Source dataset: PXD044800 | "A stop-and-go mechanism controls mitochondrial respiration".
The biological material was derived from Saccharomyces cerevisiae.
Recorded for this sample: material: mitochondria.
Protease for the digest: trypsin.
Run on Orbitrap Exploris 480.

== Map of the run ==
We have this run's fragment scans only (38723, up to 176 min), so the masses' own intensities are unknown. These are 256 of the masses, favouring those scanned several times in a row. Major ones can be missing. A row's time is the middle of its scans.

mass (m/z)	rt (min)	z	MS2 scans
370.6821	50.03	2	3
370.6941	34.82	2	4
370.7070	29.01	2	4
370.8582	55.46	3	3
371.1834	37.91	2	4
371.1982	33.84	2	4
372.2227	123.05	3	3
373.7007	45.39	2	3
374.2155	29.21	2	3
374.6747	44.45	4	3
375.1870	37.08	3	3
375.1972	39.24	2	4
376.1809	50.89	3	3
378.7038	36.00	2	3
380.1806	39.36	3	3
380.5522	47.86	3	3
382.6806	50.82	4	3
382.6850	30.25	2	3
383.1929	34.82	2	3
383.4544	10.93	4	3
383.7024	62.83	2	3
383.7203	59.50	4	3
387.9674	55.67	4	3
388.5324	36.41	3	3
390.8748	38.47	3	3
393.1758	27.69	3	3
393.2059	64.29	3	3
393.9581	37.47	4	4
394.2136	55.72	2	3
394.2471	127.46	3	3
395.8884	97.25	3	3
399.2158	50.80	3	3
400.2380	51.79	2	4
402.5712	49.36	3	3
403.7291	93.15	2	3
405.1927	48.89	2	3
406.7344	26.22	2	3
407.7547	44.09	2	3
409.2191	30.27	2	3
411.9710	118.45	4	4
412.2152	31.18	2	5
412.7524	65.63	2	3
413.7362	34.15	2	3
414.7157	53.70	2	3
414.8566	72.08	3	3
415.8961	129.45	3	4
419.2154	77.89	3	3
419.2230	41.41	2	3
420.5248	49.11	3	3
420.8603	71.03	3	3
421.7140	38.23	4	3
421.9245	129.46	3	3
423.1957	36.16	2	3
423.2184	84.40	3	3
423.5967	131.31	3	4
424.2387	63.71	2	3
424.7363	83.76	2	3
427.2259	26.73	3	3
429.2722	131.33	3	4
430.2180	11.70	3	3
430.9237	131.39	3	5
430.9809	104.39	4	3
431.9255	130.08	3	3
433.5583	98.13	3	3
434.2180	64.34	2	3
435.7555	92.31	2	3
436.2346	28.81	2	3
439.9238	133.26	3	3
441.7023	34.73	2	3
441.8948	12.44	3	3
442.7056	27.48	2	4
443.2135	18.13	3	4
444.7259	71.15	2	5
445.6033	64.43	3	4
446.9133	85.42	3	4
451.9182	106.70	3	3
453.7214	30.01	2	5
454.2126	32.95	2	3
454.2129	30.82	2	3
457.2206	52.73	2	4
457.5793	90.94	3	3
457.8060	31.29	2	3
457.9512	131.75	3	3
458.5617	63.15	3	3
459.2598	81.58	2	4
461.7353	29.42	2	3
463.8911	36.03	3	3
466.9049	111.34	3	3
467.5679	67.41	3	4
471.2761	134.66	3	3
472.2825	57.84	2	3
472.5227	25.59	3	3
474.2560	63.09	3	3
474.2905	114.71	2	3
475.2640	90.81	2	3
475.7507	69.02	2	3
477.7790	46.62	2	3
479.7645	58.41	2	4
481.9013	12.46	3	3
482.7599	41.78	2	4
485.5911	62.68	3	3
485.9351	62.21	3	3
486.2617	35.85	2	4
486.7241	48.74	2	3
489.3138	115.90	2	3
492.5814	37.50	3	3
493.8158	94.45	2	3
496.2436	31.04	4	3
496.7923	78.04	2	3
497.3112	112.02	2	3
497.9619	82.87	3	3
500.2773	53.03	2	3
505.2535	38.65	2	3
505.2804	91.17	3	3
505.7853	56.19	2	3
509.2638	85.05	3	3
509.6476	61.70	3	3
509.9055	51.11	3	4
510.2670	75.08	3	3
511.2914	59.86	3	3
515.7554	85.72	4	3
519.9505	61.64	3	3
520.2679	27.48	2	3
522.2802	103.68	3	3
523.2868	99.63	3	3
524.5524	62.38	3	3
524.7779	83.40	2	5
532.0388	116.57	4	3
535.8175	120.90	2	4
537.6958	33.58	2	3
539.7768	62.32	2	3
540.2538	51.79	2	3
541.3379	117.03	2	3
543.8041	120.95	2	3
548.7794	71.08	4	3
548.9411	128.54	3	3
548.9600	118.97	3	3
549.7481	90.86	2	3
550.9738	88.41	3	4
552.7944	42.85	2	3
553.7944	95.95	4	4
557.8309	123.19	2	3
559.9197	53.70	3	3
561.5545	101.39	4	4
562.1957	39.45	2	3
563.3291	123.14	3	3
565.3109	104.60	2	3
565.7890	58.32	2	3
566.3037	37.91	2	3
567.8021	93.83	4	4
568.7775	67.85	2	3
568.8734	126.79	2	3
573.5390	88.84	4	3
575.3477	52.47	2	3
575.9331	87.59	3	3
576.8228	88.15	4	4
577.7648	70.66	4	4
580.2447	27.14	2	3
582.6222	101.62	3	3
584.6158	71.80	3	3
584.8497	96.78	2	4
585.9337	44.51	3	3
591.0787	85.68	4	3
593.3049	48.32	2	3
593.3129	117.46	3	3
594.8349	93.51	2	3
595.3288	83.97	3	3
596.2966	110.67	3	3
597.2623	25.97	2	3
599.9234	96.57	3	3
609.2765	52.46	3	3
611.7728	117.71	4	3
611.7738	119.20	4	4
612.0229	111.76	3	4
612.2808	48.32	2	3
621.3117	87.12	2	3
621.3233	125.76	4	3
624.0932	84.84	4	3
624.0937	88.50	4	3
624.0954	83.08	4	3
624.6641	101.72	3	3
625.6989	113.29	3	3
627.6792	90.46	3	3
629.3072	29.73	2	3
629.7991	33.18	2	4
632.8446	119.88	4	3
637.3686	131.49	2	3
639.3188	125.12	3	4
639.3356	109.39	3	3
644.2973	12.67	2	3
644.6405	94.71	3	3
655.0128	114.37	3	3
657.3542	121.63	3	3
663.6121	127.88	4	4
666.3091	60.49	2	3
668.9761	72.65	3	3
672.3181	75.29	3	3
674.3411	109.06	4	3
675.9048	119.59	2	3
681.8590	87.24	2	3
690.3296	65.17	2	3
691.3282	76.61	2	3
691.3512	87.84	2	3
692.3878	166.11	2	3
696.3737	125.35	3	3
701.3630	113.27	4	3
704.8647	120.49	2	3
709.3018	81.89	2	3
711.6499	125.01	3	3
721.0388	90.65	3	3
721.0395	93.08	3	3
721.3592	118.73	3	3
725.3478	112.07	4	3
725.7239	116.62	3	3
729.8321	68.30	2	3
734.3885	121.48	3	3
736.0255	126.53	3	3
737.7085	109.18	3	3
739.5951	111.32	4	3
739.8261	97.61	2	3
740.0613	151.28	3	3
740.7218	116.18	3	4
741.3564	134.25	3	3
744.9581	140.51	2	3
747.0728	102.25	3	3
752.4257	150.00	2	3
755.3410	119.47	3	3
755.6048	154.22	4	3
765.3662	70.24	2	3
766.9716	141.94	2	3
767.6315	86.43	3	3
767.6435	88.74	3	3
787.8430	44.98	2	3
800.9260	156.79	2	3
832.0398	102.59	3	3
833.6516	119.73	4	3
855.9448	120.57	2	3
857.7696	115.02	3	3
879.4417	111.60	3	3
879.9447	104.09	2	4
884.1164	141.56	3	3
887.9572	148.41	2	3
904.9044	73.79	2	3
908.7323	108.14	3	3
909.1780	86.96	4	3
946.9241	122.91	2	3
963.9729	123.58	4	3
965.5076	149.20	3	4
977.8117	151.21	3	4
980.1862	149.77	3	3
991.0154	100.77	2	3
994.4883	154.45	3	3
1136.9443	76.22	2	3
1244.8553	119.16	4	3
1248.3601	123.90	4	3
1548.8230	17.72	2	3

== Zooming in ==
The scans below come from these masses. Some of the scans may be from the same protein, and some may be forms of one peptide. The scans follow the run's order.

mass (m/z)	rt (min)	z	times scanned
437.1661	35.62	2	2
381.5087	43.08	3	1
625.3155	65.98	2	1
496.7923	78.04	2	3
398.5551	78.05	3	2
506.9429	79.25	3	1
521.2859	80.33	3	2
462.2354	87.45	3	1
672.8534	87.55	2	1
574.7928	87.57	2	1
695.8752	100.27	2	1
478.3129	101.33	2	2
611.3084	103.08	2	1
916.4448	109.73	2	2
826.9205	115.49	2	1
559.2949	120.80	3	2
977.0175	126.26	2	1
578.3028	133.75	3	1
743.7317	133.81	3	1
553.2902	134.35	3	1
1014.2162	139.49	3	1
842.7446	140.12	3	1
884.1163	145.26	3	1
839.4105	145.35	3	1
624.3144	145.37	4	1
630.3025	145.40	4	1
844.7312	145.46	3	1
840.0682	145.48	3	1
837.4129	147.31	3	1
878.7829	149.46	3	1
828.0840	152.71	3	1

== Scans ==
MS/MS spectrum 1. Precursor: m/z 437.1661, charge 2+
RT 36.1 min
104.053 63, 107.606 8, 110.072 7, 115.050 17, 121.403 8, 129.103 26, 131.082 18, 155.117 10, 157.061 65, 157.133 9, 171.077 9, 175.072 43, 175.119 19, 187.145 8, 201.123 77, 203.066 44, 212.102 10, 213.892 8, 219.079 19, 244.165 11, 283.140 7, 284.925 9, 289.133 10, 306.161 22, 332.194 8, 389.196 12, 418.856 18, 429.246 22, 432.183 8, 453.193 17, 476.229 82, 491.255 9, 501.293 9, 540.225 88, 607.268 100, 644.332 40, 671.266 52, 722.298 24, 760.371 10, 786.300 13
Annotation:
175.12,y1
306.16,y2
453.19,y3
540.23,y4
671.27,y5
786.30,y6
203.07,b2
289.13,y2-NH3
389.20,y3-CH4SO
476.23,y4-CH4SO
607.27,y5-CH4SO
722.30,y6-CH4SO
175.07,a2
104.05,immonium M
Peptide matches:
  SDMSM[+15.9949]MR, probability 0.98
Source protein: Cytochrome b-c1 complex subunit 1, mitochondrial (COR1, P07256)

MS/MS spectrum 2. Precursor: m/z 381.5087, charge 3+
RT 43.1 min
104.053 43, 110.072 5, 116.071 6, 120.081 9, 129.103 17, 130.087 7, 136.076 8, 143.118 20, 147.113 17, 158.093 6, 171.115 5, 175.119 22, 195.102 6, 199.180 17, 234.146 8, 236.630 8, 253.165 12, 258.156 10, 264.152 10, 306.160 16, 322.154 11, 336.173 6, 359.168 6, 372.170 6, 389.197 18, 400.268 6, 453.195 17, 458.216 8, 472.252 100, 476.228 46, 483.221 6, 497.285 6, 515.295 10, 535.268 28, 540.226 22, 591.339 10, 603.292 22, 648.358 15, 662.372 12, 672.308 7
Relative to scan 1, this peptide measures about 269.19 Da heavier. Shared peaks include that scan's y1, y3 and y4. Shifted by that mass: scan 1's b2 to 472.25 (b4 here).
Annotation:
175.12,y1
322.15,y2
453.20,y3
540.23,y4
472.25,b4
236.63,b4²⁺
603.29,b5
158.09,y1-NH3
258.16,y2-CH4SO
389.20,y3-CH4SO
476.23,y4-CH4SO
253.17,b2-NH3
672.31,b6-H2O
359.17,internal RSD
104.05,immonium M
Peptide matches:
  IRSDMSMM[+15.9949]R, probability 0.55
  IRSDMSM[+15.9949]MR, probability 0.40
The fragments leave the site open.
Source protein: Cytochrome b-c1 complex subunit 1, mitochondrial (COR1, P07256)

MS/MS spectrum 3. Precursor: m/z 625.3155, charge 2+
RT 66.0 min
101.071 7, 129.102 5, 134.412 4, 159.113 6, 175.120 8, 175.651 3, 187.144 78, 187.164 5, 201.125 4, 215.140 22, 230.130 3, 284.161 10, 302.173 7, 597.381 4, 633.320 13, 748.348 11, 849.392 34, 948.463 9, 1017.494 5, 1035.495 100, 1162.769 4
Annotation:
175.12,y1
633.32,y5
748.35,y6
849.39,y7
948.46,y8
1035.50,y9
215.14,b2
302.17,b3
1017.49,y9-H2O
284.16,b3-H2O
187.14,a2
201.13,internal IS
Peptide matches:
  TISVTDTEVER, probability 0.99
Source protein: Cytochrome b-c1 complex subunit 1, mitochondrial (COR1, P07256)

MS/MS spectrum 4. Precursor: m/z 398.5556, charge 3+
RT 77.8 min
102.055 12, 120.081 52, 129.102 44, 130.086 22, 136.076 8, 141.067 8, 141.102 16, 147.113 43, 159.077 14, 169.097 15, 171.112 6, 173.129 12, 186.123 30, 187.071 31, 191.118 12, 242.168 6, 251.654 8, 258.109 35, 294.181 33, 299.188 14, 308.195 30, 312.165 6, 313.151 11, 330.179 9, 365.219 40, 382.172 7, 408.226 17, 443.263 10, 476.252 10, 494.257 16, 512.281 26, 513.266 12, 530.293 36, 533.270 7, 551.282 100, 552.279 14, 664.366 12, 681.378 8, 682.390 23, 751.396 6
Annotation:
147.11,y1
294.18,y2
365.22,y3
494.26,y4
551.28,y5
664.37,y6
751.40,y7
330.18,b3
443.26,b4
530.29,b5
129.10,y1-H2O
130.09,y1-NH3
476.25,y4-H2O
533.27,y5-H2O
312.17,b3-H2O
313.15,b3-NH3
512.28,b5-H2O
513.27,b5-NH3
682.39,b7-H2O
159.08,internal GE-CO
171.11,internal LG
187.07,internal GE
258.11,internal GEA
102.06,immonium E
120.08,immonium F
Peptide matches:
  [+57.0215]-GSKLSLGEAFK, probability 0.55
  GSK[+57.0215]LSLGEAFK, probability 0.15
  other, probability 0.30
The fragments leave the site open.
Source protein: Cytochrome b-c1 complex subunit 1, mitochondrial (COR1, P07256), if the peptide is right

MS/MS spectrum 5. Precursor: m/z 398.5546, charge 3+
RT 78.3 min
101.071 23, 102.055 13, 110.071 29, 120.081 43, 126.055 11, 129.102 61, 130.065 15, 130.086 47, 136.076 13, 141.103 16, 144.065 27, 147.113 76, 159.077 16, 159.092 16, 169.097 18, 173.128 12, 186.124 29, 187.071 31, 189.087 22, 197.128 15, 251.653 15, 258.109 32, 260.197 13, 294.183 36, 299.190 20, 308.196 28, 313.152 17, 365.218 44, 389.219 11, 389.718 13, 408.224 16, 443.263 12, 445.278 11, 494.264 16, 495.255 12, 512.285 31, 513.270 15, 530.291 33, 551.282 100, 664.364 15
Annotation:
147.11,y1
294.18,y2
365.22,y3
494.26,y4
551.28,y5
664.36,y6
443.26,b4
530.29,b5
129.10,y1-H2O
130.09,y1-NH3
313.15,b3-NH3
512.29,b5-H2O
513.27,b5-NH3
159.08,internal GE-CO
187.07,internal GE
258.11,internal GEA
102.06,immonium E
120.08,immonium F
Peptide matches:
  GSK[+57.0215]LSLGEAFK, probability 0.50
  [+57.0215]-GSKLSLGEAFK, probability 0.20
  other, probability 0.30
The fragments leave the site open.
Source protein: Cytochrome b-c1 complex subunit 1, mitochondrial (COR1, P07256), if the peptide is right

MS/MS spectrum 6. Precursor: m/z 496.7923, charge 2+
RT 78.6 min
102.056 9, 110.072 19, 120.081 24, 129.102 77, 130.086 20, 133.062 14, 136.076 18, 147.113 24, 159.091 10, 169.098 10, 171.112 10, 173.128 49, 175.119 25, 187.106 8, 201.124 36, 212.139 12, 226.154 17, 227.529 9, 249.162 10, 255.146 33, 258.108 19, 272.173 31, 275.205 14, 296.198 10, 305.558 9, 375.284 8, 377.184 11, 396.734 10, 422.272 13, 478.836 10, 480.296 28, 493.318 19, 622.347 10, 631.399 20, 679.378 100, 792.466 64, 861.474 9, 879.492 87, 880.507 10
Annotation:
147.11,y1
275.21,y2
422.27,y3
493.32,y4
622.35,y5
679.38,y6
792.47,y7
396.73,y7²⁺
879.49,y8
201.12,b2
129.10,y1-H2O
130.09,y1-NH3
861.47,y8-H2O
296.20,b3-H2O
173.13,a2
171.11,internal LG
258.11,internal GEA
102.06,immonium E
120.08,immonium F
Peptide matches:
  LSLGEAFKK, probability 0.99
Source protein: Cytochrome b-c1 complex subunit 1, mitochondrial (COR1, P07256)

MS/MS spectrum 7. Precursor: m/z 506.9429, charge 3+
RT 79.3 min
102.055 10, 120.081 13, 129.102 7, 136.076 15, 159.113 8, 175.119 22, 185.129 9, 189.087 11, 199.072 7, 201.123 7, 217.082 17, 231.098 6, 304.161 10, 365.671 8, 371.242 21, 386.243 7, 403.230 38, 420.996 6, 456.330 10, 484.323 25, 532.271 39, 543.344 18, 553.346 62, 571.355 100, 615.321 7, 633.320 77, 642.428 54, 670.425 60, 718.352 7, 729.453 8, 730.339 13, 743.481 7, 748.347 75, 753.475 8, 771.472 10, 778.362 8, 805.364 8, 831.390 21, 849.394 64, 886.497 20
Relative to scan 3, this peptide measures about 269.19 Da heavier. The peaks in common include scan 3's y1, y5, y6 and y7. Shifted by that mass: that scan's b2 to 484.32 (b4 here), b3 to 571.36 (b5 here).
Annotation:
175.12,y1
304.16,y2
403.23,y3
532.27,y4
633.32,y5
748.35,y6
849.39,y7
371.24,b3
484.32,b4
571.36,b5
670.43,b6
771.47,b7
386.24,b7²⁺
886.50,b8
730.34,y6-H2O
365.67,y6-H2O²⁺
831.39,y7-H2O
553.35,b5-H2O
456.33,a4
642.43,a6
743.48,a7
189.09,internal TD-CO
199.07,internal TD-H2O
201.12,internal IS
217.08,internal TD
231.10,internal TE
102.06,immonium E
Peptide matches:
  RLTISVTDTEVER, probability 0.99
Source protein: Cytochrome b-c1 complex subunit 1, mitochondrial (COR1, P07256)

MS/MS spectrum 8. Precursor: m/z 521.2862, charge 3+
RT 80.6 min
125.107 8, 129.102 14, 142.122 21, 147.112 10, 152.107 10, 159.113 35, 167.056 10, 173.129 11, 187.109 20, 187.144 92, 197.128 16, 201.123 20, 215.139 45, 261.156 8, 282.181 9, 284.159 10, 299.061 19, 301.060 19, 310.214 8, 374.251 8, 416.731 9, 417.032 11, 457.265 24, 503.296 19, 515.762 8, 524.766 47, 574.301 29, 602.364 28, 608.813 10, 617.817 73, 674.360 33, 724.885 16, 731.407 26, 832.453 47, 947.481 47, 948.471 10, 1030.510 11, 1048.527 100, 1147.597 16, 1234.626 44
Annotation:
147.11,y1
374.25,y3
503.30,y4
602.36,y5
731.41,y6
832.45,y7
416.73,y7²⁺
947.48,y8
1048.53,y9
524.77,y9²⁺
1147.60,y10
574.30,y10²⁺
1234.63,y11
617.82,y11²⁺
674.36,y12²⁺
724.89,y13²⁺
215.14,b2
129.10,y1-H2O
201.12,y2-NH3
1030.51,y9-H2O
515.76,y9-H2O²⁺
608.81,y11-H2O²⁺
197.13,b2-H2O
310.21,b3-H2O
187.14,a2
159.11,internal SV-CO
187.11,internal SV
Peptide matches:
  LTISVTDTEVERAK, probability 0.99
Source protein: Cytochrome b-c1 complex subunit 1, mitochondrial (COR1, P07256)

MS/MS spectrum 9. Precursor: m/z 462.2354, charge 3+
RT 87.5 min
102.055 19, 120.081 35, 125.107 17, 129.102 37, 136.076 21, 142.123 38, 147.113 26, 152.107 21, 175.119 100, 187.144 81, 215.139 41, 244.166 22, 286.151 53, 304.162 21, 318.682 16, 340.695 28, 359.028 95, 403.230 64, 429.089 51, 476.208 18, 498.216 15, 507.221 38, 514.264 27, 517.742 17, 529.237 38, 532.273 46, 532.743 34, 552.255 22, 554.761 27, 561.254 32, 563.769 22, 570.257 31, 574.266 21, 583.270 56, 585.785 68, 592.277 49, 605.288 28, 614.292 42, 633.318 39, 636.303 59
Against scan 7, this peptide measures about 134.12 Da lighter. Shared peaks include scan 7's y1, y2, y3, y4 and y5.
Annotation:
175.12,y1
304.16,y2
403.23,y3
532.27,y4
633.32,y5
529.24,y9²⁺
585.79,y10²⁺
636.30,y11²⁺
215.14,b2
286.15,y2-H2O
514.26,y4-H2O
187.14,a2
102.06,immonium E
Peptide matches:
  LTISVTDTEVER plus a sodium ion in place of a proton (+21.982 Da), site not determined, probability 0.90
Source protein: Cytochrome b-c1 complex subunit 1, mitochondrial (COR1, P07256)

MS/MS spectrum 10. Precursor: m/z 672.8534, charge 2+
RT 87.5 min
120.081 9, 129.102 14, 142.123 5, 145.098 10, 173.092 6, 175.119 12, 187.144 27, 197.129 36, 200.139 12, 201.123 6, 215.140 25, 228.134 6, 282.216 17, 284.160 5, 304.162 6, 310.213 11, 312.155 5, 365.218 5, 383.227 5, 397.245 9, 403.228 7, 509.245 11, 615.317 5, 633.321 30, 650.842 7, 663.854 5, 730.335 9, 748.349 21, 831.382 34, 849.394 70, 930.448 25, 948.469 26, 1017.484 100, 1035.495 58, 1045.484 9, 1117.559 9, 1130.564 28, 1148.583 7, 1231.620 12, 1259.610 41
Relative to scan 9, this peptide measures about 39.99 Da lighter. Recurring here: that scan's b2, y1, y2, y3 and y5. Shifted by that mass, divided by the ion's charge: scan 9's y9²⁺ to 509.25.
Annotation:
175.12,y1
304.16,y2
403.23,y3
633.32,y5
748.35,y6
849.39,y7
948.47,y8
1017.48,y9
509.25,y9²⁺
1130.56,y10
1231.62,y11
215.14,b2
397.25,b4
615.32,y5-H2O
730.34,y6-H2O
831.38,y7-H2O
930.45,y8-H2O
197.13,b2-H2O
310.21,b3-H2O
187.14,a2
663.85,p-H2O²⁺
201.12,internal VT
284.16,internal TIS[-18.0106]
383.23,internal TIS[-18.0106]V
Peptide matches:
  LTIS[-18.0106]VTDTEVER, probability 0.75
  LTISVT[-18.0106]DTEVER, probability 0.10
  other, probability 0.15
The fragments leave the site open.
Source protein: Cytochrome b-c1 complex subunit 1, mitochondrial (COR1, P07256)

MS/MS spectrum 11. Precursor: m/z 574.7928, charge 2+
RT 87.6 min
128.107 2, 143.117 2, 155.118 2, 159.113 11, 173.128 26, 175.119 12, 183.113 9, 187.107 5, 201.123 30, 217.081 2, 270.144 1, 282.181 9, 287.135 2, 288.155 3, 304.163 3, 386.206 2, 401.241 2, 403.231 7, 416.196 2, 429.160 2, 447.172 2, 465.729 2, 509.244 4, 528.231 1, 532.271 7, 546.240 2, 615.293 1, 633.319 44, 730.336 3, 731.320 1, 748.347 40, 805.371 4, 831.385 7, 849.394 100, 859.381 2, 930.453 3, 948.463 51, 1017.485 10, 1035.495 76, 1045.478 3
Compared with scan 3, this peptide measures about 101.05 Da lighter. The peaks in common include scan 3's y1, y5, y6, y7, y8 and y9. Moved by the same mass: that scan's b3 to 201.12 (b2 here).
Annotation:
175.12,y1
304.16,y2
403.23,y3
532.27,y4
633.32,y5
748.35,y6
849.39,y7
948.46,y8
1035.50,y9
201.12,b2
401.24,b4
287.14,y2-NH3
386.21,y3-NH3
730.34,y6-H2O
731.32,y6-NH3
831.39,y7-H2O
416.20,y7-H2O²⁺
930.45,y8-H2O
465.73,y8-H2O²⁺
1017.49,y9-H2O
509.24,y9-H2O²⁺
183.11,b2-H2O
282.18,b3-H2O
173.13,a2
159.11,internal SV-CO
187.11,internal SV
217.08,internal TD
270.14,internal SVT-H2O
288.16,internal SVT
447.17,internal TDTE
Peptide matches:
  ISVTDTEVER, probability 0.99
Source protein: Cytochrome b-c1 complex subunit 1, mitochondrial (COR1, P07256)

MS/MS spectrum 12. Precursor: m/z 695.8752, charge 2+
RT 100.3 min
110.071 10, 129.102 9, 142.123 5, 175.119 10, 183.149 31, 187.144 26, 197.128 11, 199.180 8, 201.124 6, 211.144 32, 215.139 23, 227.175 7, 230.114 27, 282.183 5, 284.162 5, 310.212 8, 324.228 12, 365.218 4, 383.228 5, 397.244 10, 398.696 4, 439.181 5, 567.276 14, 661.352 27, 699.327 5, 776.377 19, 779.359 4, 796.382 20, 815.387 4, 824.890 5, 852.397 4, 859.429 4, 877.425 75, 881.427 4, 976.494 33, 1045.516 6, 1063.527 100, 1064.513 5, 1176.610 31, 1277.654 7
Against scan 8, this peptide measures about 171.10 Da lighter. The peaks in common include that scan's b2. Shifted by that mass: that scan's y7 to 661.35 (y5 here), y8 to 776.38 (y6 here), y9 to 877.43 (y7 here), y10 to 976.49 (y8 here), y11 to 1063.53 (y9 here).
Annotation:
175.12,y1
661.35,y5
776.38,y6
877.43,y7
976.49,y8
1063.53,y9
1176.61,y10
1277.65,y11
215.14,b2
1045.52,y9-H2O
197.13,b2-H2O
310.21,b3-H2O
397.24,b4-H2O
187.14,a2
201.12,internal IS
Peptide matches:
  LTISVTDTE[+14.0157]VE[+14.0157]R, probability 0.85
  other, probability 0.15
Source protein: Cytochrome b-c1 complex subunit 1, mitochondrial (COR1, P07256)

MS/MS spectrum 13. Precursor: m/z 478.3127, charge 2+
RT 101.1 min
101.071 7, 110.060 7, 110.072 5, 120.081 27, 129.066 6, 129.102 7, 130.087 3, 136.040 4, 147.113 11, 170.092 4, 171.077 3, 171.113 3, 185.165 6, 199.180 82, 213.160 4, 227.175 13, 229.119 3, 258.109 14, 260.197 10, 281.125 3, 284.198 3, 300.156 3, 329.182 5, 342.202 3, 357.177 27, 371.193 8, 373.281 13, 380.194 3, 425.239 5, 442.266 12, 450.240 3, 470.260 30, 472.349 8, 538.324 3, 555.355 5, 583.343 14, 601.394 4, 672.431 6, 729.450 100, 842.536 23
Annotation:
147.11,y1
260.20,y2
373.28,y3
472.35,y4
601.39,y5
672.43,y6
729.45,y7
842.54,y8
227.18,b2
284.20,b3
583.34,b6
129.10,y1-H2O
130.09,y1-NH3
199.18,a2
101.07,internal GA-CO
129.07,internal GA
171.11,internal LG
185.17,internal VL-CO
213.16,internal VL
229.12,internal EV
258.11,internal GAE
300.16,internal AEV
342.20,internal EVL
357.18,internal GAEV
371.19,internal LGAE
Peptide matches:
  LLGAEVLIK, probability 0.99
Source protein: Cytochrome b-c1 complex subunit 1, mitochondrial (COR1, P07256)

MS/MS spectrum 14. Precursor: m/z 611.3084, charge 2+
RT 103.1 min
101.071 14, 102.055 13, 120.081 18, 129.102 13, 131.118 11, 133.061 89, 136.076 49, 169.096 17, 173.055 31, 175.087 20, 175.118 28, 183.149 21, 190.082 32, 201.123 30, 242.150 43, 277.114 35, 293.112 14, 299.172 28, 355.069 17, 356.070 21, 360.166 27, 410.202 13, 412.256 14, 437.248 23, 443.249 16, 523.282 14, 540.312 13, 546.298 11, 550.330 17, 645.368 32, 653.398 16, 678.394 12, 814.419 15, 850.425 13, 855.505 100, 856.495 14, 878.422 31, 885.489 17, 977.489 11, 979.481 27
Annotation:
133.06,y1
190.08,y2
277.11,y3
242.15,b2
412.26,b4
540.31,b5
653.40,b6
173.06,y2-NH3
523.28,b5-NH3
299.17,internal QLG
101.07,immonium Q
102.06,immonium E
136.08,immonium Y
Peptide matches:
  LQLGQLYESGN, probability 0.99
Source protein: Cytochrome b-c1 complex subunit 1, mitochondrial (COR1, P07256)

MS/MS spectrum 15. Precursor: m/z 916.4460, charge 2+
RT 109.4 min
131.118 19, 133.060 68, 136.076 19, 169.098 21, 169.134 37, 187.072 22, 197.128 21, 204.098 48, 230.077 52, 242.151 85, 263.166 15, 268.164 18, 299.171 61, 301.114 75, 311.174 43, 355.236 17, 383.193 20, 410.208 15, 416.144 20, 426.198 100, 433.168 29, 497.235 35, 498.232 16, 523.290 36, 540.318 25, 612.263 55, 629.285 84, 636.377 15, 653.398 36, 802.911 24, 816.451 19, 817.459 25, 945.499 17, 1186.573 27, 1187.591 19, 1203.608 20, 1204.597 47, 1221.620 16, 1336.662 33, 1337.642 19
Relative to scan 14, this peptide measures about 610.28 Da heavier. Recurring here: that scan's b2, b5, b6 and y1.
Annotation:
133.06,y1
204.10,y2
433.17,y4
629.29,y6
242.15,b2
355.24,b3
540.32,b5
653.40,b6
816.45,b7
945.50,b8
1203.61,b11
187.07,y2-NH3
301.11,y3-H2O
416.14,y4-NH3
612.26,y6-NH3
523.29,b5-NH3
636.38,b6-NH3
1186.57,b11-NH3
169.13,internal PV-CO
197.13,internal PV
230.08,internal ND
299.17,internal QLG
311.17,internal NPV
426.20,internal PVND
497.24,internal PVNDA
136.08,immonium Y
Peptide matches:
  LQLGQLYESGNPVNDAN, probability 0.99
Source protein: Cytochrome b-c1 complex subunit 1, mitochondrial (COR1, P07256)

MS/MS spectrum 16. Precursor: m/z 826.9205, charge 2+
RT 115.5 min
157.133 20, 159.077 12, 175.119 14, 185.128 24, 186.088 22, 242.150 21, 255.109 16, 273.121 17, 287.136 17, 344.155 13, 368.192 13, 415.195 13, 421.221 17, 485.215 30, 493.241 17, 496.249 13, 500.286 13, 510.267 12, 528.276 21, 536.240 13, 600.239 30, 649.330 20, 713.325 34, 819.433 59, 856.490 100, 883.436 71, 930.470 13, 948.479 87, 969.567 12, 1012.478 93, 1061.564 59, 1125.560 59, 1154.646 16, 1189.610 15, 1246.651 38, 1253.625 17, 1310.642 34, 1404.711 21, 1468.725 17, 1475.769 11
Annotation:
175.12,y1
485.22,y3
600.24,y4
713.33,y5
883.44,y7
1012.48,y8
1125.56,y9
1253.63,y10
1310.64,y11
1468.73,y13
185.13,b2
242.15,b3
528.28,b6
421.22,y3-CH4SO
649.33,y5-CH4SO
819.43,y7-CH4SO
948.48,y8-CH4SO
1061.56,y9-CH4SO
1246.65,y11-CH4SO
1404.71,y13-CH4SO
510.27,b6-H2O
157.13,a2
500.29,a6
159.08,internal GT
186.09,internal GQ
287.14,internal TGQ
344.16,internal GTGQ
Peptide matches:
  IAGTGQIEGLLDYM[+15.9949]R, probability 0.99
Source protein: Cytochrome b-c1 complex subunit 1, mitochondrial (COR1, P07256)

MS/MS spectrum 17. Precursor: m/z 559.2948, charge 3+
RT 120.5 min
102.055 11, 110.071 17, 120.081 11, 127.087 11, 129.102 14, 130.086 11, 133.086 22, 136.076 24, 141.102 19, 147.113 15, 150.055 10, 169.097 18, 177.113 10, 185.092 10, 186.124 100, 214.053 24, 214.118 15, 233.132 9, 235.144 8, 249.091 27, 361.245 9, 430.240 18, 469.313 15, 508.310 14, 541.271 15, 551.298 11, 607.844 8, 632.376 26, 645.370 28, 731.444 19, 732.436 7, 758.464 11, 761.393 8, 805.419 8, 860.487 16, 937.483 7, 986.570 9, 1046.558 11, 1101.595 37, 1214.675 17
Annotation:
147.11,y1
361.25,y3
508.31,y4
645.37,y5
758.46,y6
986.57,y8
1101.60,y9
551.30,y9²⁺
1214.68,y10
607.84,y10²⁺
214.12,b2
129.10,y1-H2O
130.09,y1-NH3
186.12,a2
249.09,internal TM[+15.9949]
110.07,immonium H
120.08,immonium F
Peptide matches:
  NVTM[+15.9949]IDDLIHFTLK, probability 0.99
Source protein: Cytochrome b-c1 complex subunit 1, mitochondrial (COR1, P07256)

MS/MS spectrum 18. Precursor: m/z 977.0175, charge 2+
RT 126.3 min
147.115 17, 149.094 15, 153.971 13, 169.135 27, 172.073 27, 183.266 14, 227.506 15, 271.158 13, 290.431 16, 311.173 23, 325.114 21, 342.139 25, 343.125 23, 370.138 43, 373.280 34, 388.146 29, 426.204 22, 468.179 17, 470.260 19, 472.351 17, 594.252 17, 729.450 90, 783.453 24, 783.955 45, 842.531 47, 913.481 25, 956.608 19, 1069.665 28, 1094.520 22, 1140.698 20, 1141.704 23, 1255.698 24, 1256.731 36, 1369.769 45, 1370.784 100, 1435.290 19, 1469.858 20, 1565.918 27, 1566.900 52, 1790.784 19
Against scan 13, the neutral mass is about 997.41 Da heavier. Shared peaks include scan 13's y1, y3, y4, y7 and y8.
Annotation:
147.12,y1
373.28,y3
472.35,y4
729.45,y7
842.53,y8
1069.67,y10
1140.70,y11
1369.77,y13
783.45,y15²⁺
388.15,b4
370.14,b4-H2O
468.18,b5-NH3
311.17,internal NPV
783.96,y15²⁺+i
1141.70,y11+i
Peptide matches:
  ESGNPVNDANLLGAEVLIK, probability 0.99
Source protein: Cytochrome b-c1 complex subunit 1, mitochondrial (COR1, P07256)

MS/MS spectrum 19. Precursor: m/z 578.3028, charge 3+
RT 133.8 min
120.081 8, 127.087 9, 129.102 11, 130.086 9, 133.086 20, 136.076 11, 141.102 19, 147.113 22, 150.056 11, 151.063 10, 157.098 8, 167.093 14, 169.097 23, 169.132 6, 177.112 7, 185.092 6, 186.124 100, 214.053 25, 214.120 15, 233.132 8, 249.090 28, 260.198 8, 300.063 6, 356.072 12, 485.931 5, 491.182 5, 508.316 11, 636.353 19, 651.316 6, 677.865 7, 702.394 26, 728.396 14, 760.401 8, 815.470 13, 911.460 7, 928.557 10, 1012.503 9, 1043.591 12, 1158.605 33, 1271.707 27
Compared with scan 17, the neutral mass is about 57.02 Da heavier. The peaks in common include that scan's b2, y1 and y4. Moved by the same mass: that scan's y5 to 702.39, y6 to 815.47, y8 to 1043.59, y9 to 1158.61, y10 to 1271.71.
Annotation:
147.11,y1
260.20,y2
508.32,y4
702.39,y5
815.47,y6
928.56,y7
1043.59,y8
1158.61,y9
1271.71,y10
636.35,y10²⁺
760.40,y12²⁺
214.12,b2
129.10,y1-H2O
130.09,y1-NH3
728.40,y12-CH4SO²⁺
186.12,a2
249.09,internal TM[+15.9949]
491.18,internal M[+15.9949]IDD
120.08,immonium F
Peptide matches:
  NVTM[+15.9949]IDDLIH[+57.0215]FTLK, probability 0.90
Source protein: Cytochrome b-c1 complex subunit 1, mitochondrial (COR1, P07256)

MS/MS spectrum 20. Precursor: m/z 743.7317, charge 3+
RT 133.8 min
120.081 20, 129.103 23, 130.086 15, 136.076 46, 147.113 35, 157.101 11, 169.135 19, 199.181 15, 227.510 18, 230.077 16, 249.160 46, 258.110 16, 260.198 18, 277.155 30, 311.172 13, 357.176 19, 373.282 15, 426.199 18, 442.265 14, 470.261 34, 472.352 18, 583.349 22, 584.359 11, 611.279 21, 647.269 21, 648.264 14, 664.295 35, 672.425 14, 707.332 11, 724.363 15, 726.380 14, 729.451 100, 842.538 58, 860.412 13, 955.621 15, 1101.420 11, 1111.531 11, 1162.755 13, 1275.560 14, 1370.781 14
Against scan 18, the neutral mass is about 276.15 Da heavier. Shared peaks include that scan's y1, y3, y4, y7 and y8. Moved by the same mass: scan 18's b4 to 664.30 (b6 here).
Annotation:
147.11,y1
260.20,y2
373.28,y3
472.35,y4
672.43,y6
729.45,y7
842.54,y8
955.62,y9
277.16,b2
664.30,b6
860.41,b8
129.10,y1-H2O
130.09,y1-NH3
647.27,b6-NH3
249.16,a2
230.08,internal ND
258.11,internal GAE
311.17,internal NPV
357.18,internal GAEV
426.20,internal PVND
611.28,internal PVNDAN
136.08,immonium Y
Peptide matches:
  LYESGNPVNDANLLGAEVLIK, probability 0.99
Source protein: Cytochrome b-c1 complex subunit 1, mitochondrial (COR1, P07256)

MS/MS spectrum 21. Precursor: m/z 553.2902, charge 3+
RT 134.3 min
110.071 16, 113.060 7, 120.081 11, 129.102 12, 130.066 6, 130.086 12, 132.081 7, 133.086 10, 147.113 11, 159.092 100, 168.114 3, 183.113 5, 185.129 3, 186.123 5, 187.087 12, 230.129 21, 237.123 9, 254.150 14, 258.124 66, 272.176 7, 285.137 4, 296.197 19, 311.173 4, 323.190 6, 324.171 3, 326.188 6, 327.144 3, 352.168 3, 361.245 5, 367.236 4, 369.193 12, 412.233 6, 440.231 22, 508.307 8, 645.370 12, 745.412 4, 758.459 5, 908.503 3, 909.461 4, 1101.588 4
Annotation:
147.11,y1
361.25,y3
508.31,y4
645.37,y5
323.19,y5²⁺
758.46,y6
1101.59,y9
129.10,y1-H2O
130.09,y1-NH3
186.12,a2
110.07,immonium H
120.08,immonium F
Peptide matches:
  NVT[-18.0106]M[+15.9949]IDDLIHFTLK, probability 0.30
  other, probability 0.70
Source protein: Cytochrome b-c1 complex subunit 1, mitochondrial (COR1, P07256), if the peptide is right

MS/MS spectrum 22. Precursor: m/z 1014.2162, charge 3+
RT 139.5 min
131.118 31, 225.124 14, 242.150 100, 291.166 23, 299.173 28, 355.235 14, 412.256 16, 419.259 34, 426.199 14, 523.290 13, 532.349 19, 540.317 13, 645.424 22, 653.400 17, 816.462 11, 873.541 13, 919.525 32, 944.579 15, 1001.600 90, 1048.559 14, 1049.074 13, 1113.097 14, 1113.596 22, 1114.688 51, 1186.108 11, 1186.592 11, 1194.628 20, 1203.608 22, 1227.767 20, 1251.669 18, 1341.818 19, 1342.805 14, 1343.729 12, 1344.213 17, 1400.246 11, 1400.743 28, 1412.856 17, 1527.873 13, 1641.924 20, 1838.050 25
Compared with scan 15, the neutral mass is about 1208.75 Da heavier. Recurring here: scan 15's b2, b3, b5, b6, b7 and b11. Moved by the same mass: that scan's y1 to 1341.82 (y13 here), y2 to 1412.86 (y14 here), y4 to 1641.92 (y16 here), y6 to 1838.05 (y18 here).
Annotation:
291.17,y3
419.26,y4
532.35,y5
645.42,y6
873.54,y8
944.58,y9
1001.60,y10
1114.69,y11
1227.77,y12
1341.82,y13
1412.86,y14
1527.87,y15
1641.92,y16
1838.05,y18
919.53,y18²⁺
1048.56,y21²⁺
1113.10,y22²⁺
1194.63,y23²⁺
1343.73,y26²⁺
1400.25,y27²⁺
242.15,b2
355.24,b3
412.26,b4
540.32,b5
653.40,b6
816.46,b7
1203.61,b11
1186.11,y23-NH3²⁺
225.12,b2-NH3
523.29,b5-NH3
1186.59,b11-NH3
299.17,internal QLG
426.20,internal PVND
1113.60,y22²⁺+i
1400.74,y27²⁺+i
Peptide matches:
  LQLGQLYESGNPVNDANLLGAEVLIKGSK, probability 0.99
Source protein: Cytochrome b-c1 complex subunit 1, mitochondrial (COR1, P07256)

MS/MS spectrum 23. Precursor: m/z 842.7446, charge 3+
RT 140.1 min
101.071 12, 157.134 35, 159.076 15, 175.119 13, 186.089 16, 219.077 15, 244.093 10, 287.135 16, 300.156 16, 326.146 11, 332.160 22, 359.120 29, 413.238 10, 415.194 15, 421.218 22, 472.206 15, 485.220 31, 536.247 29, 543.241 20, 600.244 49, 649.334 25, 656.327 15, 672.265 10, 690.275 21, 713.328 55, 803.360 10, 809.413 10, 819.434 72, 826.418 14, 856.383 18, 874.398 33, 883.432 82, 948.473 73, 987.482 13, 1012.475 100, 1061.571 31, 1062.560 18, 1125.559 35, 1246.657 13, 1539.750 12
Compared with scan 16, the neutral mass is about 873.39 Da heavier. The peaks in common include scan 16's y1, y3, y4, y5, y7, y8 and y9.
Annotation:
175.12,y1
485.22,y3
600.24,y4
713.33,y5
826.42,y6
883.43,y7
1012.48,y8
1125.56,y9
1539.75,y14
332.16,b2
690.28,b5
803.36,b6
874.40,b7
987.48,b8
421.22,y3-CH4SO
536.25,y4-CH4SO
649.33,y5-CH4SO
819.43,y7-CH4SO
1061.57,y9-CH4SO
672.27,b5-H2O
856.38,b7-H2O
159.08,internal GT
186.09,internal GQ
244.09,internal DQ
287.14,internal TGQ
300.16,internal DIA
359.12,internal DQD
413.24,internal DIAI
472.21,internal DQDI
101.07,immonium Q
Peptide matches:
  LW[+31.9898]DQDIAIAGTGQIEGLLDYM[+15.9949]R, probability 0.85
  other, probability 0.15
Source protein: Cytochrome b-c1 complex subunit 1, mitochondrial (COR1, P07256)

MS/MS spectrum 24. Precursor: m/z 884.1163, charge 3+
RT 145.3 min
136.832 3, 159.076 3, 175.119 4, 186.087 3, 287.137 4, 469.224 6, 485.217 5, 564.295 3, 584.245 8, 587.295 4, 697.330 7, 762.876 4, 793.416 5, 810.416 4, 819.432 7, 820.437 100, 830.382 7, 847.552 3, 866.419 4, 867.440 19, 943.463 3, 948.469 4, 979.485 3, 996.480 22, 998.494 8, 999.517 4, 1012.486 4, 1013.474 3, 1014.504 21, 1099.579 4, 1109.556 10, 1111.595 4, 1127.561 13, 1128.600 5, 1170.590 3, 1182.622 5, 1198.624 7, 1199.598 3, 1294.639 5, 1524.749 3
Annotation:
175.12,y1
469.22,y3
584.25,y4
697.33,y5
810.42,y6
867.44,y7
996.48,y8
1109.56,y9
1294.64,y11
587.30,b4
830.38,b6
943.46,b7
1014.50,b8
564.30,b9²⁺
1198.62,b10
1524.75,b14-NH3
762.88,b14-NH3²⁺
159.08,internal GT
186.09,internal GQ
287.14,internal TGQ
Peptide matches:
  RLW[+15.9949]DQDIAIAGTGQIEGLLDYMR, probability 0.70
  other, probability 0.30
Source protein: Cytochrome b-c1 complex subunit 1, mitochondrial (COR1, P07256), if the peptide is right

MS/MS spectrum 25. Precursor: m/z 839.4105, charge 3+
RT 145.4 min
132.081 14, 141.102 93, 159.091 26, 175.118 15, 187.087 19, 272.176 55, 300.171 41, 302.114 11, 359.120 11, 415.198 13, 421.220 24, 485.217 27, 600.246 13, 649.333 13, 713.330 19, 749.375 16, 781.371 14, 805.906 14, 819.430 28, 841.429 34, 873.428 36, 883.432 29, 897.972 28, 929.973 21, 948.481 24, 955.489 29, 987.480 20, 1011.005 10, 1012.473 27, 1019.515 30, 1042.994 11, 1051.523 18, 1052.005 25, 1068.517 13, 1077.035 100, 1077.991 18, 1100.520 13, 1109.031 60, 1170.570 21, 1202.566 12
Compared with scan 23, this peptide measures about 10.00 Da lighter. Recurring here: scan 23's y1, y3, y4, y5 and y7.
Annotation:
175.12,y1
485.22,y3
600.25,y4
713.33,y5
883.43,y7
781.37,y14²⁺
873.43,y16²⁺
929.97,y17²⁺
987.48,y18²⁺
1051.52,y19²⁺
1109.03,y20²⁺
300.17,b2
415.20,b3
955.49,b8
421.22,y3-CH4SO
649.33,y5-CH4SO
749.38,y14-CH4SO²⁺
841.43,y16-CH4SO²⁺
897.97,y17-CH4SO²⁺
1019.52,y19-CH4SO²⁺
1042.99,y19-NH3²⁺
1077.04,y20-CH4SO²⁺
1100.52,y20-NH3²⁺
272.18,a2
302.11,internal WD
359.12,internal DQD
159.09,immonium W
Peptide matches:
  LWDQDIAIAGTGQIEGLLDYM[+15.9949]R, carrying a sodium ion in place of a proton (+21.982 Da) at an undetermined site, probability 0.90
Source protein: Cytochrome b-c1 complex subunit 1, mitochondrial (COR1, P07256)

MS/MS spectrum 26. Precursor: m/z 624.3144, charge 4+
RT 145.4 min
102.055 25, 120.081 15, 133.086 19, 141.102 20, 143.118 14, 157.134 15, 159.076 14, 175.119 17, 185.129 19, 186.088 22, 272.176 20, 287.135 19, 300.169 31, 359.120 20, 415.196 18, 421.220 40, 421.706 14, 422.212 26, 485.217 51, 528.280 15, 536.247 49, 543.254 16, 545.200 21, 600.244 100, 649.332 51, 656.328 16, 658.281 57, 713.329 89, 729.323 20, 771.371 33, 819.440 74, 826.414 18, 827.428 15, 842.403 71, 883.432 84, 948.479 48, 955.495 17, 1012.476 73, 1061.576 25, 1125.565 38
Compared with scan 25, this peptide measures about 21.98 Da lighter. The peaks in common include that scan's b2, b3, b8, y1, y3, y4, y5 and y7.
Annotation:
175.12,y1
485.22,y3
600.24,y4
713.33,y5
826.41,y6
883.43,y7
1012.48,y8
1125.57,y9
300.17,b2
415.20,b3
543.25,b4
658.28,b5
771.37,b6
842.40,b7
955.50,b8
421.22,y3-CH4SO
536.25,y4-CH4SO
649.33,y5-CH4SO
819.44,y7-CH4SO
948.48,y8-CH4SO
272.18,a2
157.13,internal IA-CO
159.08,internal GT
185.13,internal IA
186.09,internal GQ
287.14,internal TGQ
359.12,internal DQD
545.20,internal WDQD
102.06,immonium E
Peptide matches:
  LWDQDIAIAGTGQIEGLLDYM[+15.9949]R, probability 0.99
Source protein: Cytochrome b-c1 complex subunit 1, mitochondrial (COR1, P07256)

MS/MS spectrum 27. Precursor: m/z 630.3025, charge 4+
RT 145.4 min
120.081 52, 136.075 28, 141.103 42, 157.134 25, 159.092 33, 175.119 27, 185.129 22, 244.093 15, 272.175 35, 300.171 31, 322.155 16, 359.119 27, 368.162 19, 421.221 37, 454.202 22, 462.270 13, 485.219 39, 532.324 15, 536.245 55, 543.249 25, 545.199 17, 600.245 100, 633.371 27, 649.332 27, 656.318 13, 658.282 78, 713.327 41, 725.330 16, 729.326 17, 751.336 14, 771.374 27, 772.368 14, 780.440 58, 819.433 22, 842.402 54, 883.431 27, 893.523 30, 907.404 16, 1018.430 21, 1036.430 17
Against scan 26, this peptide measures about 23.95 Da heavier. The peaks in common include that scan's b5, b6, b7, y1, y3, y4, y5 and y7. Shifted by that mass: scan 26's y8 to 1036.43.
Annotation:
175.12,y1
322.16,y2
485.22,y3
600.25,y4
713.33,y5
883.43,y7
1036.43,y8
300.17,b2
543.25,b4
658.28,b5
771.37,b6
842.40,b7
421.22,y3-CH4SO
536.25,y4-CH4SO
649.33,y5-CH4SO
819.43,y7-CH4SO
1018.43,y8-H2O
272.18,a2
157.13,internal IA-CO
185.13,internal IA
244.09,internal DQ
359.12,internal DQD
545.20,internal WDQD
136.08,immonium Y
159.09,immonium W
Peptide matches:
  LWDQDIAIAGTGQIEGLLDYM[+15.9949]R with an aluminium ion in place of three protons (+23.958 Da) (unlocalised), probability 0.90
Source protein: Cytochrome b-c1 complex subunit 1, mitochondrial (COR1, P07256)

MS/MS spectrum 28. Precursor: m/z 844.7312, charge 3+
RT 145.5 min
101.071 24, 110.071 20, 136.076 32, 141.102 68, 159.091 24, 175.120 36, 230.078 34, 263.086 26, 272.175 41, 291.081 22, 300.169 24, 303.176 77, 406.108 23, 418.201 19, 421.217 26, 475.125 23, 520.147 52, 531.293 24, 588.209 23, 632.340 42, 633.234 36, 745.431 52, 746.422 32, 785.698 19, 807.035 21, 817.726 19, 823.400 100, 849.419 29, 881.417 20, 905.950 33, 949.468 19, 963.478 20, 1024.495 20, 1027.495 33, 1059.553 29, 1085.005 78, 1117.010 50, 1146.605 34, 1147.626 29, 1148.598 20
Annotation: -
Peptide matches: no confident match

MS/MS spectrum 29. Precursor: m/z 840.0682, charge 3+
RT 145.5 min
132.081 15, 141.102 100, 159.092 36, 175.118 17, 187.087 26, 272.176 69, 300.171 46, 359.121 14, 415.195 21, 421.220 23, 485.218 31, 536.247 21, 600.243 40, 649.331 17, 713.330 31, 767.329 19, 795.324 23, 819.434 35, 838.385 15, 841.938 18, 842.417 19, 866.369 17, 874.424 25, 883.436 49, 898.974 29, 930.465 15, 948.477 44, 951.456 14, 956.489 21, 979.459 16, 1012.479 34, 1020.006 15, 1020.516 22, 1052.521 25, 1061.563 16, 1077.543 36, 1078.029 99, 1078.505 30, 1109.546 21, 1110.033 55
The same neutral mass as scan 27, in a different charge state and at about the same time. A modification may sit on another residue here, which would move the fragments between the two sites. The peaks in common include that scan's b2, y1, y3, y4, y5 and y7.
Annotation:
175.12,y1
485.22,y3
600.24,y4
713.33,y5
883.44,y7
1012.48,y8
1052.52,y19²⁺
1110.03,y20²⁺
300.17,b2
415.20,b3
795.32,b6
866.37,b7
979.46,b8
421.22,y3-CH4SO
536.25,y4-CH4SO
649.33,y5-CH4SO
819.43,y7-CH4SO
948.48,y8-CH4SO
1061.56,y9-CH4SO
272.18,a2
767.33,a6
951.46,a8
159.09,immonium W
Peptide matches:
  LWDQDIAIAGTGQIEGLLDYM[+15.9949]R with an aluminium ion in place of three protons (+23.958 Da); the site is not settled, probability 0.90
Source protein: Cytochrome b-c1 complex subunit 1, mitochondrial (COR1, P07256)

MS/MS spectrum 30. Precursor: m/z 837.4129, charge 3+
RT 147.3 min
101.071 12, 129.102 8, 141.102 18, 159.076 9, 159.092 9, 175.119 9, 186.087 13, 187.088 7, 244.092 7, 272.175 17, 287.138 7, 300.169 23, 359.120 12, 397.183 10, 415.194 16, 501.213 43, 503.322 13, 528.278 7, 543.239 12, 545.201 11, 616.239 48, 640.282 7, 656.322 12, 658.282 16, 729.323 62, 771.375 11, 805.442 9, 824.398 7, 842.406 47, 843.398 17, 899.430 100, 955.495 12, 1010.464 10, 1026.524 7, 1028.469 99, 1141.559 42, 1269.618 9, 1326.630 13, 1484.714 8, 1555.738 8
Relative to scan 26, this peptide measures about 15.99 Da heavier. Shared peaks include scan 26's b2, b3, b5, b6, b7, b8 and y1. Shifted by that mass: that scan's y3 to 501.21, y4 to 616.24, y5 to 729.32, y7 to 899.43, y8 to 1028.47.
Annotation:
175.12,y1
501.21,y3
616.24,y4
729.32,y5
899.43,y7
1028.47,y8
1141.56,y9
1269.62,y10
1326.63,y11
1484.71,y13
1555.74,y14
300.17,b2
415.19,b3
658.28,b5
771.38,b6
842.41,b7
955.50,b8
1026.52,b9
1010.46,y8-H2O
397.18,b3-H2O
824.40,b7-H2O
272.18,a2
159.08,internal GT
186.09,internal GQ
244.09,internal DQ
359.12,internal DQD
545.20,internal WDQD
101.07,immonium Q
159.09,immonium W
Peptide matches:
  LWDQDIAIAGTGQIEGLLDYM[+31.9898]R, probability 0.85
  other, probability 0.15
Source protein: Cytochrome b-c1 complex subunit 1, mitochondrial (COR1, P07256)

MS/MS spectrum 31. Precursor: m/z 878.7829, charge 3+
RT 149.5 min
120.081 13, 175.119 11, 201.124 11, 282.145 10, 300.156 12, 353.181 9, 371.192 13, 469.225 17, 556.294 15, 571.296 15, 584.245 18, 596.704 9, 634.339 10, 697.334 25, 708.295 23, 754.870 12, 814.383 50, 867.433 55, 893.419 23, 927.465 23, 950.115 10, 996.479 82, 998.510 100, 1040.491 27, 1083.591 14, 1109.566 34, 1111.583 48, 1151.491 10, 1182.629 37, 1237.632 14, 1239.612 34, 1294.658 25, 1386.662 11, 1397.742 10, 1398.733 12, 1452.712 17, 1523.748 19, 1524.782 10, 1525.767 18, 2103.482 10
Annotation:
175.12,y1
469.23,y3
584.25,y4
697.33,y5
867.43,y7
996.48,y8
1109.57,y9
1237.63,y10
1294.66,y11
1452.71,y13
1523.75,y14
1239.61,y22²⁺
571.30,b4
814.38,b6
927.47,b7
998.51,b8
1111.58,b9
556.29,b9²⁺
1182.63,b10
1397.74,b13
1525.77,b14
754.87,b14-NH3²⁺
1083.59,a9
300.16,internal DIA
353.18,internal QIE-H2O
371.19,internal QIE
Peptide matches:
  RLWDQDIAIAGTGQIEGLLDYMR, probability 0.99
Source protein: Cytochrome b-c1 complex subunit 1, mitochondrial (COR1, P07256)

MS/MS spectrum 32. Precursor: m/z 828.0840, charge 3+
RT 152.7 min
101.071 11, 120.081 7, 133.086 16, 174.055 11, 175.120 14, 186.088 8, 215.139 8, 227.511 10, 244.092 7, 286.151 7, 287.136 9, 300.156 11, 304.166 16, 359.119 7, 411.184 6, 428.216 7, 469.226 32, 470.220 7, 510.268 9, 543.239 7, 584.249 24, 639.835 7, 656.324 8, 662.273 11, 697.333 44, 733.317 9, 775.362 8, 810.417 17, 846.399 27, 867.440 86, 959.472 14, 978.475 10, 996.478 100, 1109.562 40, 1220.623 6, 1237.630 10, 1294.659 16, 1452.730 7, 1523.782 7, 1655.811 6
Compared with scan 31, the neutral mass is about 152.10 Da lighter. The peaks in common include scan 31's y4, y5, y7, y8, y9, y10, y11 and y13. Shifted by that mass: scan 31's b6 to 662.27 (b5 here), b7 to 775.36 (b6 here), b8 to 846.40 (b7 here), b9 to 959.47 (b8 here).
Annotation:
175.12,y1
469.23,y3
584.25,y4
697.33,y5
810.42,y6
867.44,y7
996.48,y8
1109.56,y9
1237.63,y10
1294.66,y11
1452.73,y13
1523.78,y14
304.17,b2
662.27,b5
775.36,b6
846.40,b7
959.47,b8
978.48,y8-H2O
286.15,b2-H2O
1655.81,b16-NH3
186.09,internal GQ
244.09,internal DQ
287.14,internal TGQ
300.16,internal DIA
359.12,internal DQD
428.22,internal QDIA
101.07,immonium Q
Peptide matches:
  LW[+3.9949]DQDIAIAGTGQIEGLLDYMR, probability 0.90
Source protein: Cytochrome b-c1 complex subunit 1, mitochondrial (COR1, P07256)

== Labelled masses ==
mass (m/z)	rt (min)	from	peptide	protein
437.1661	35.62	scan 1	SDMSM[+15.9949]MR	COR1
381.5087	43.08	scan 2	IRSDMSMM[+15.9949]R (site uncertain)	COR1
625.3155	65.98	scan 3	TISVTDTEVER	COR1
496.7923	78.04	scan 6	LSLGEAFKK	COR1
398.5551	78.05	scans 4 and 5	[+57.0215]-GSKLSLGEAFK (uncertain)	COR1, if the peptide is right
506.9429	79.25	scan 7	RLTISVTDTEVER	COR1
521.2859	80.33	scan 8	LTISVTDTEVERAK	COR1
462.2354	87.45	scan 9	LTISVTDTEVER, carrying a sodium ion in place of a proton (+21.982 Da) at an undetermined site	COR1
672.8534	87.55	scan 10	LTIS[-18.0106]VTDTEVER (site uncertain)	COR1
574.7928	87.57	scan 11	ISVTDTEVER	COR1
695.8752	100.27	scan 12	LTISVTDTE[+14.0157]VE[+14.0157]R	COR1
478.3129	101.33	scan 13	LLGAEVLIK	COR1
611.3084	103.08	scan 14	LQLGQLYESGN	COR1
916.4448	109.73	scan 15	LQLGQLYESGNPVNDAN	COR1
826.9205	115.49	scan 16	IAGTGQIEGLLDYM[+15.9949]R	COR1
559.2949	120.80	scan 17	NVTM[+15.9949]IDDLIHFTLK	COR1
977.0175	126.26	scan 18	ESGNPVNDANLLGAEVLIK	COR1
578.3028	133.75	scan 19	NVTM[+15.9949]IDDLIH[+57.0215]FTLK	COR1
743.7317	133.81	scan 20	LYESGNPVNDANLLGAEVLIK	COR1
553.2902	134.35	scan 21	NVT[-18.0106]M[+15.9949]IDDLIHFTLK (only a guess)	COR1, if the peptide is right
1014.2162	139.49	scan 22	LQLGQLYESGNPVNDANLLGAEVLIKGSK	COR1
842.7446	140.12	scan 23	LW[+31.9898]DQDIAIAGTGQIEGLLDYM[+15.9949]R	COR1
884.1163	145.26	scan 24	RLW[+15.9949]DQDIAIAGTGQIEGLLDYMR (uncertain)	COR1, if the peptide is right
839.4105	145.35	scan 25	LWDQDIAIAGTGQIEGLLDYM[+15.9949]R plus a sodium ion in place of a proton (+21.982 Da), site not determined	COR1
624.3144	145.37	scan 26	LWDQDIAIAGTGQIEGLLDYM[+15.9949]R	COR1
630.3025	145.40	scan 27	LWDQDIAIAGTGQIEGLLDYM[+15.9949]R + an aluminium ion in place of three protons (+23.958 Da) (site open)	COR1
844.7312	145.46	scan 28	unknown	-
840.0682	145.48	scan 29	LWDQDIAIAGTGQIEGLLDYM[+15.9949]R with an aluminium ion in place of three protons (+23.958 Da) (unlocalised)	COR1
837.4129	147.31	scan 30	LWDQDIAIAGTGQIEGLLDYM[+31.9898]R	COR1
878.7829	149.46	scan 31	RLWDQDIAIAGTGQIEGLLDYMR	COR1
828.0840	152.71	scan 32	LW[+3.9949]DQDIAIAGTGQIEGLLDYMR	COR1

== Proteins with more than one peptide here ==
- Scans 1, 2, 3, 6, 7, 8, 9, 10, 11, 12, 13, 14, 15, 16, 17, 18, 19, 20, 22, 23, 25, 26, 27, 29, 30, 31 and 32: 18 peptides of Cytochrome b-c1 complex subunit 1, mitochondrial (COR1, P07256). These scans cover residues 336-349, 353-367, 372-409 and 425-456 of its 457 residues. Scans 4, 5, 21 and 24 may belong here too.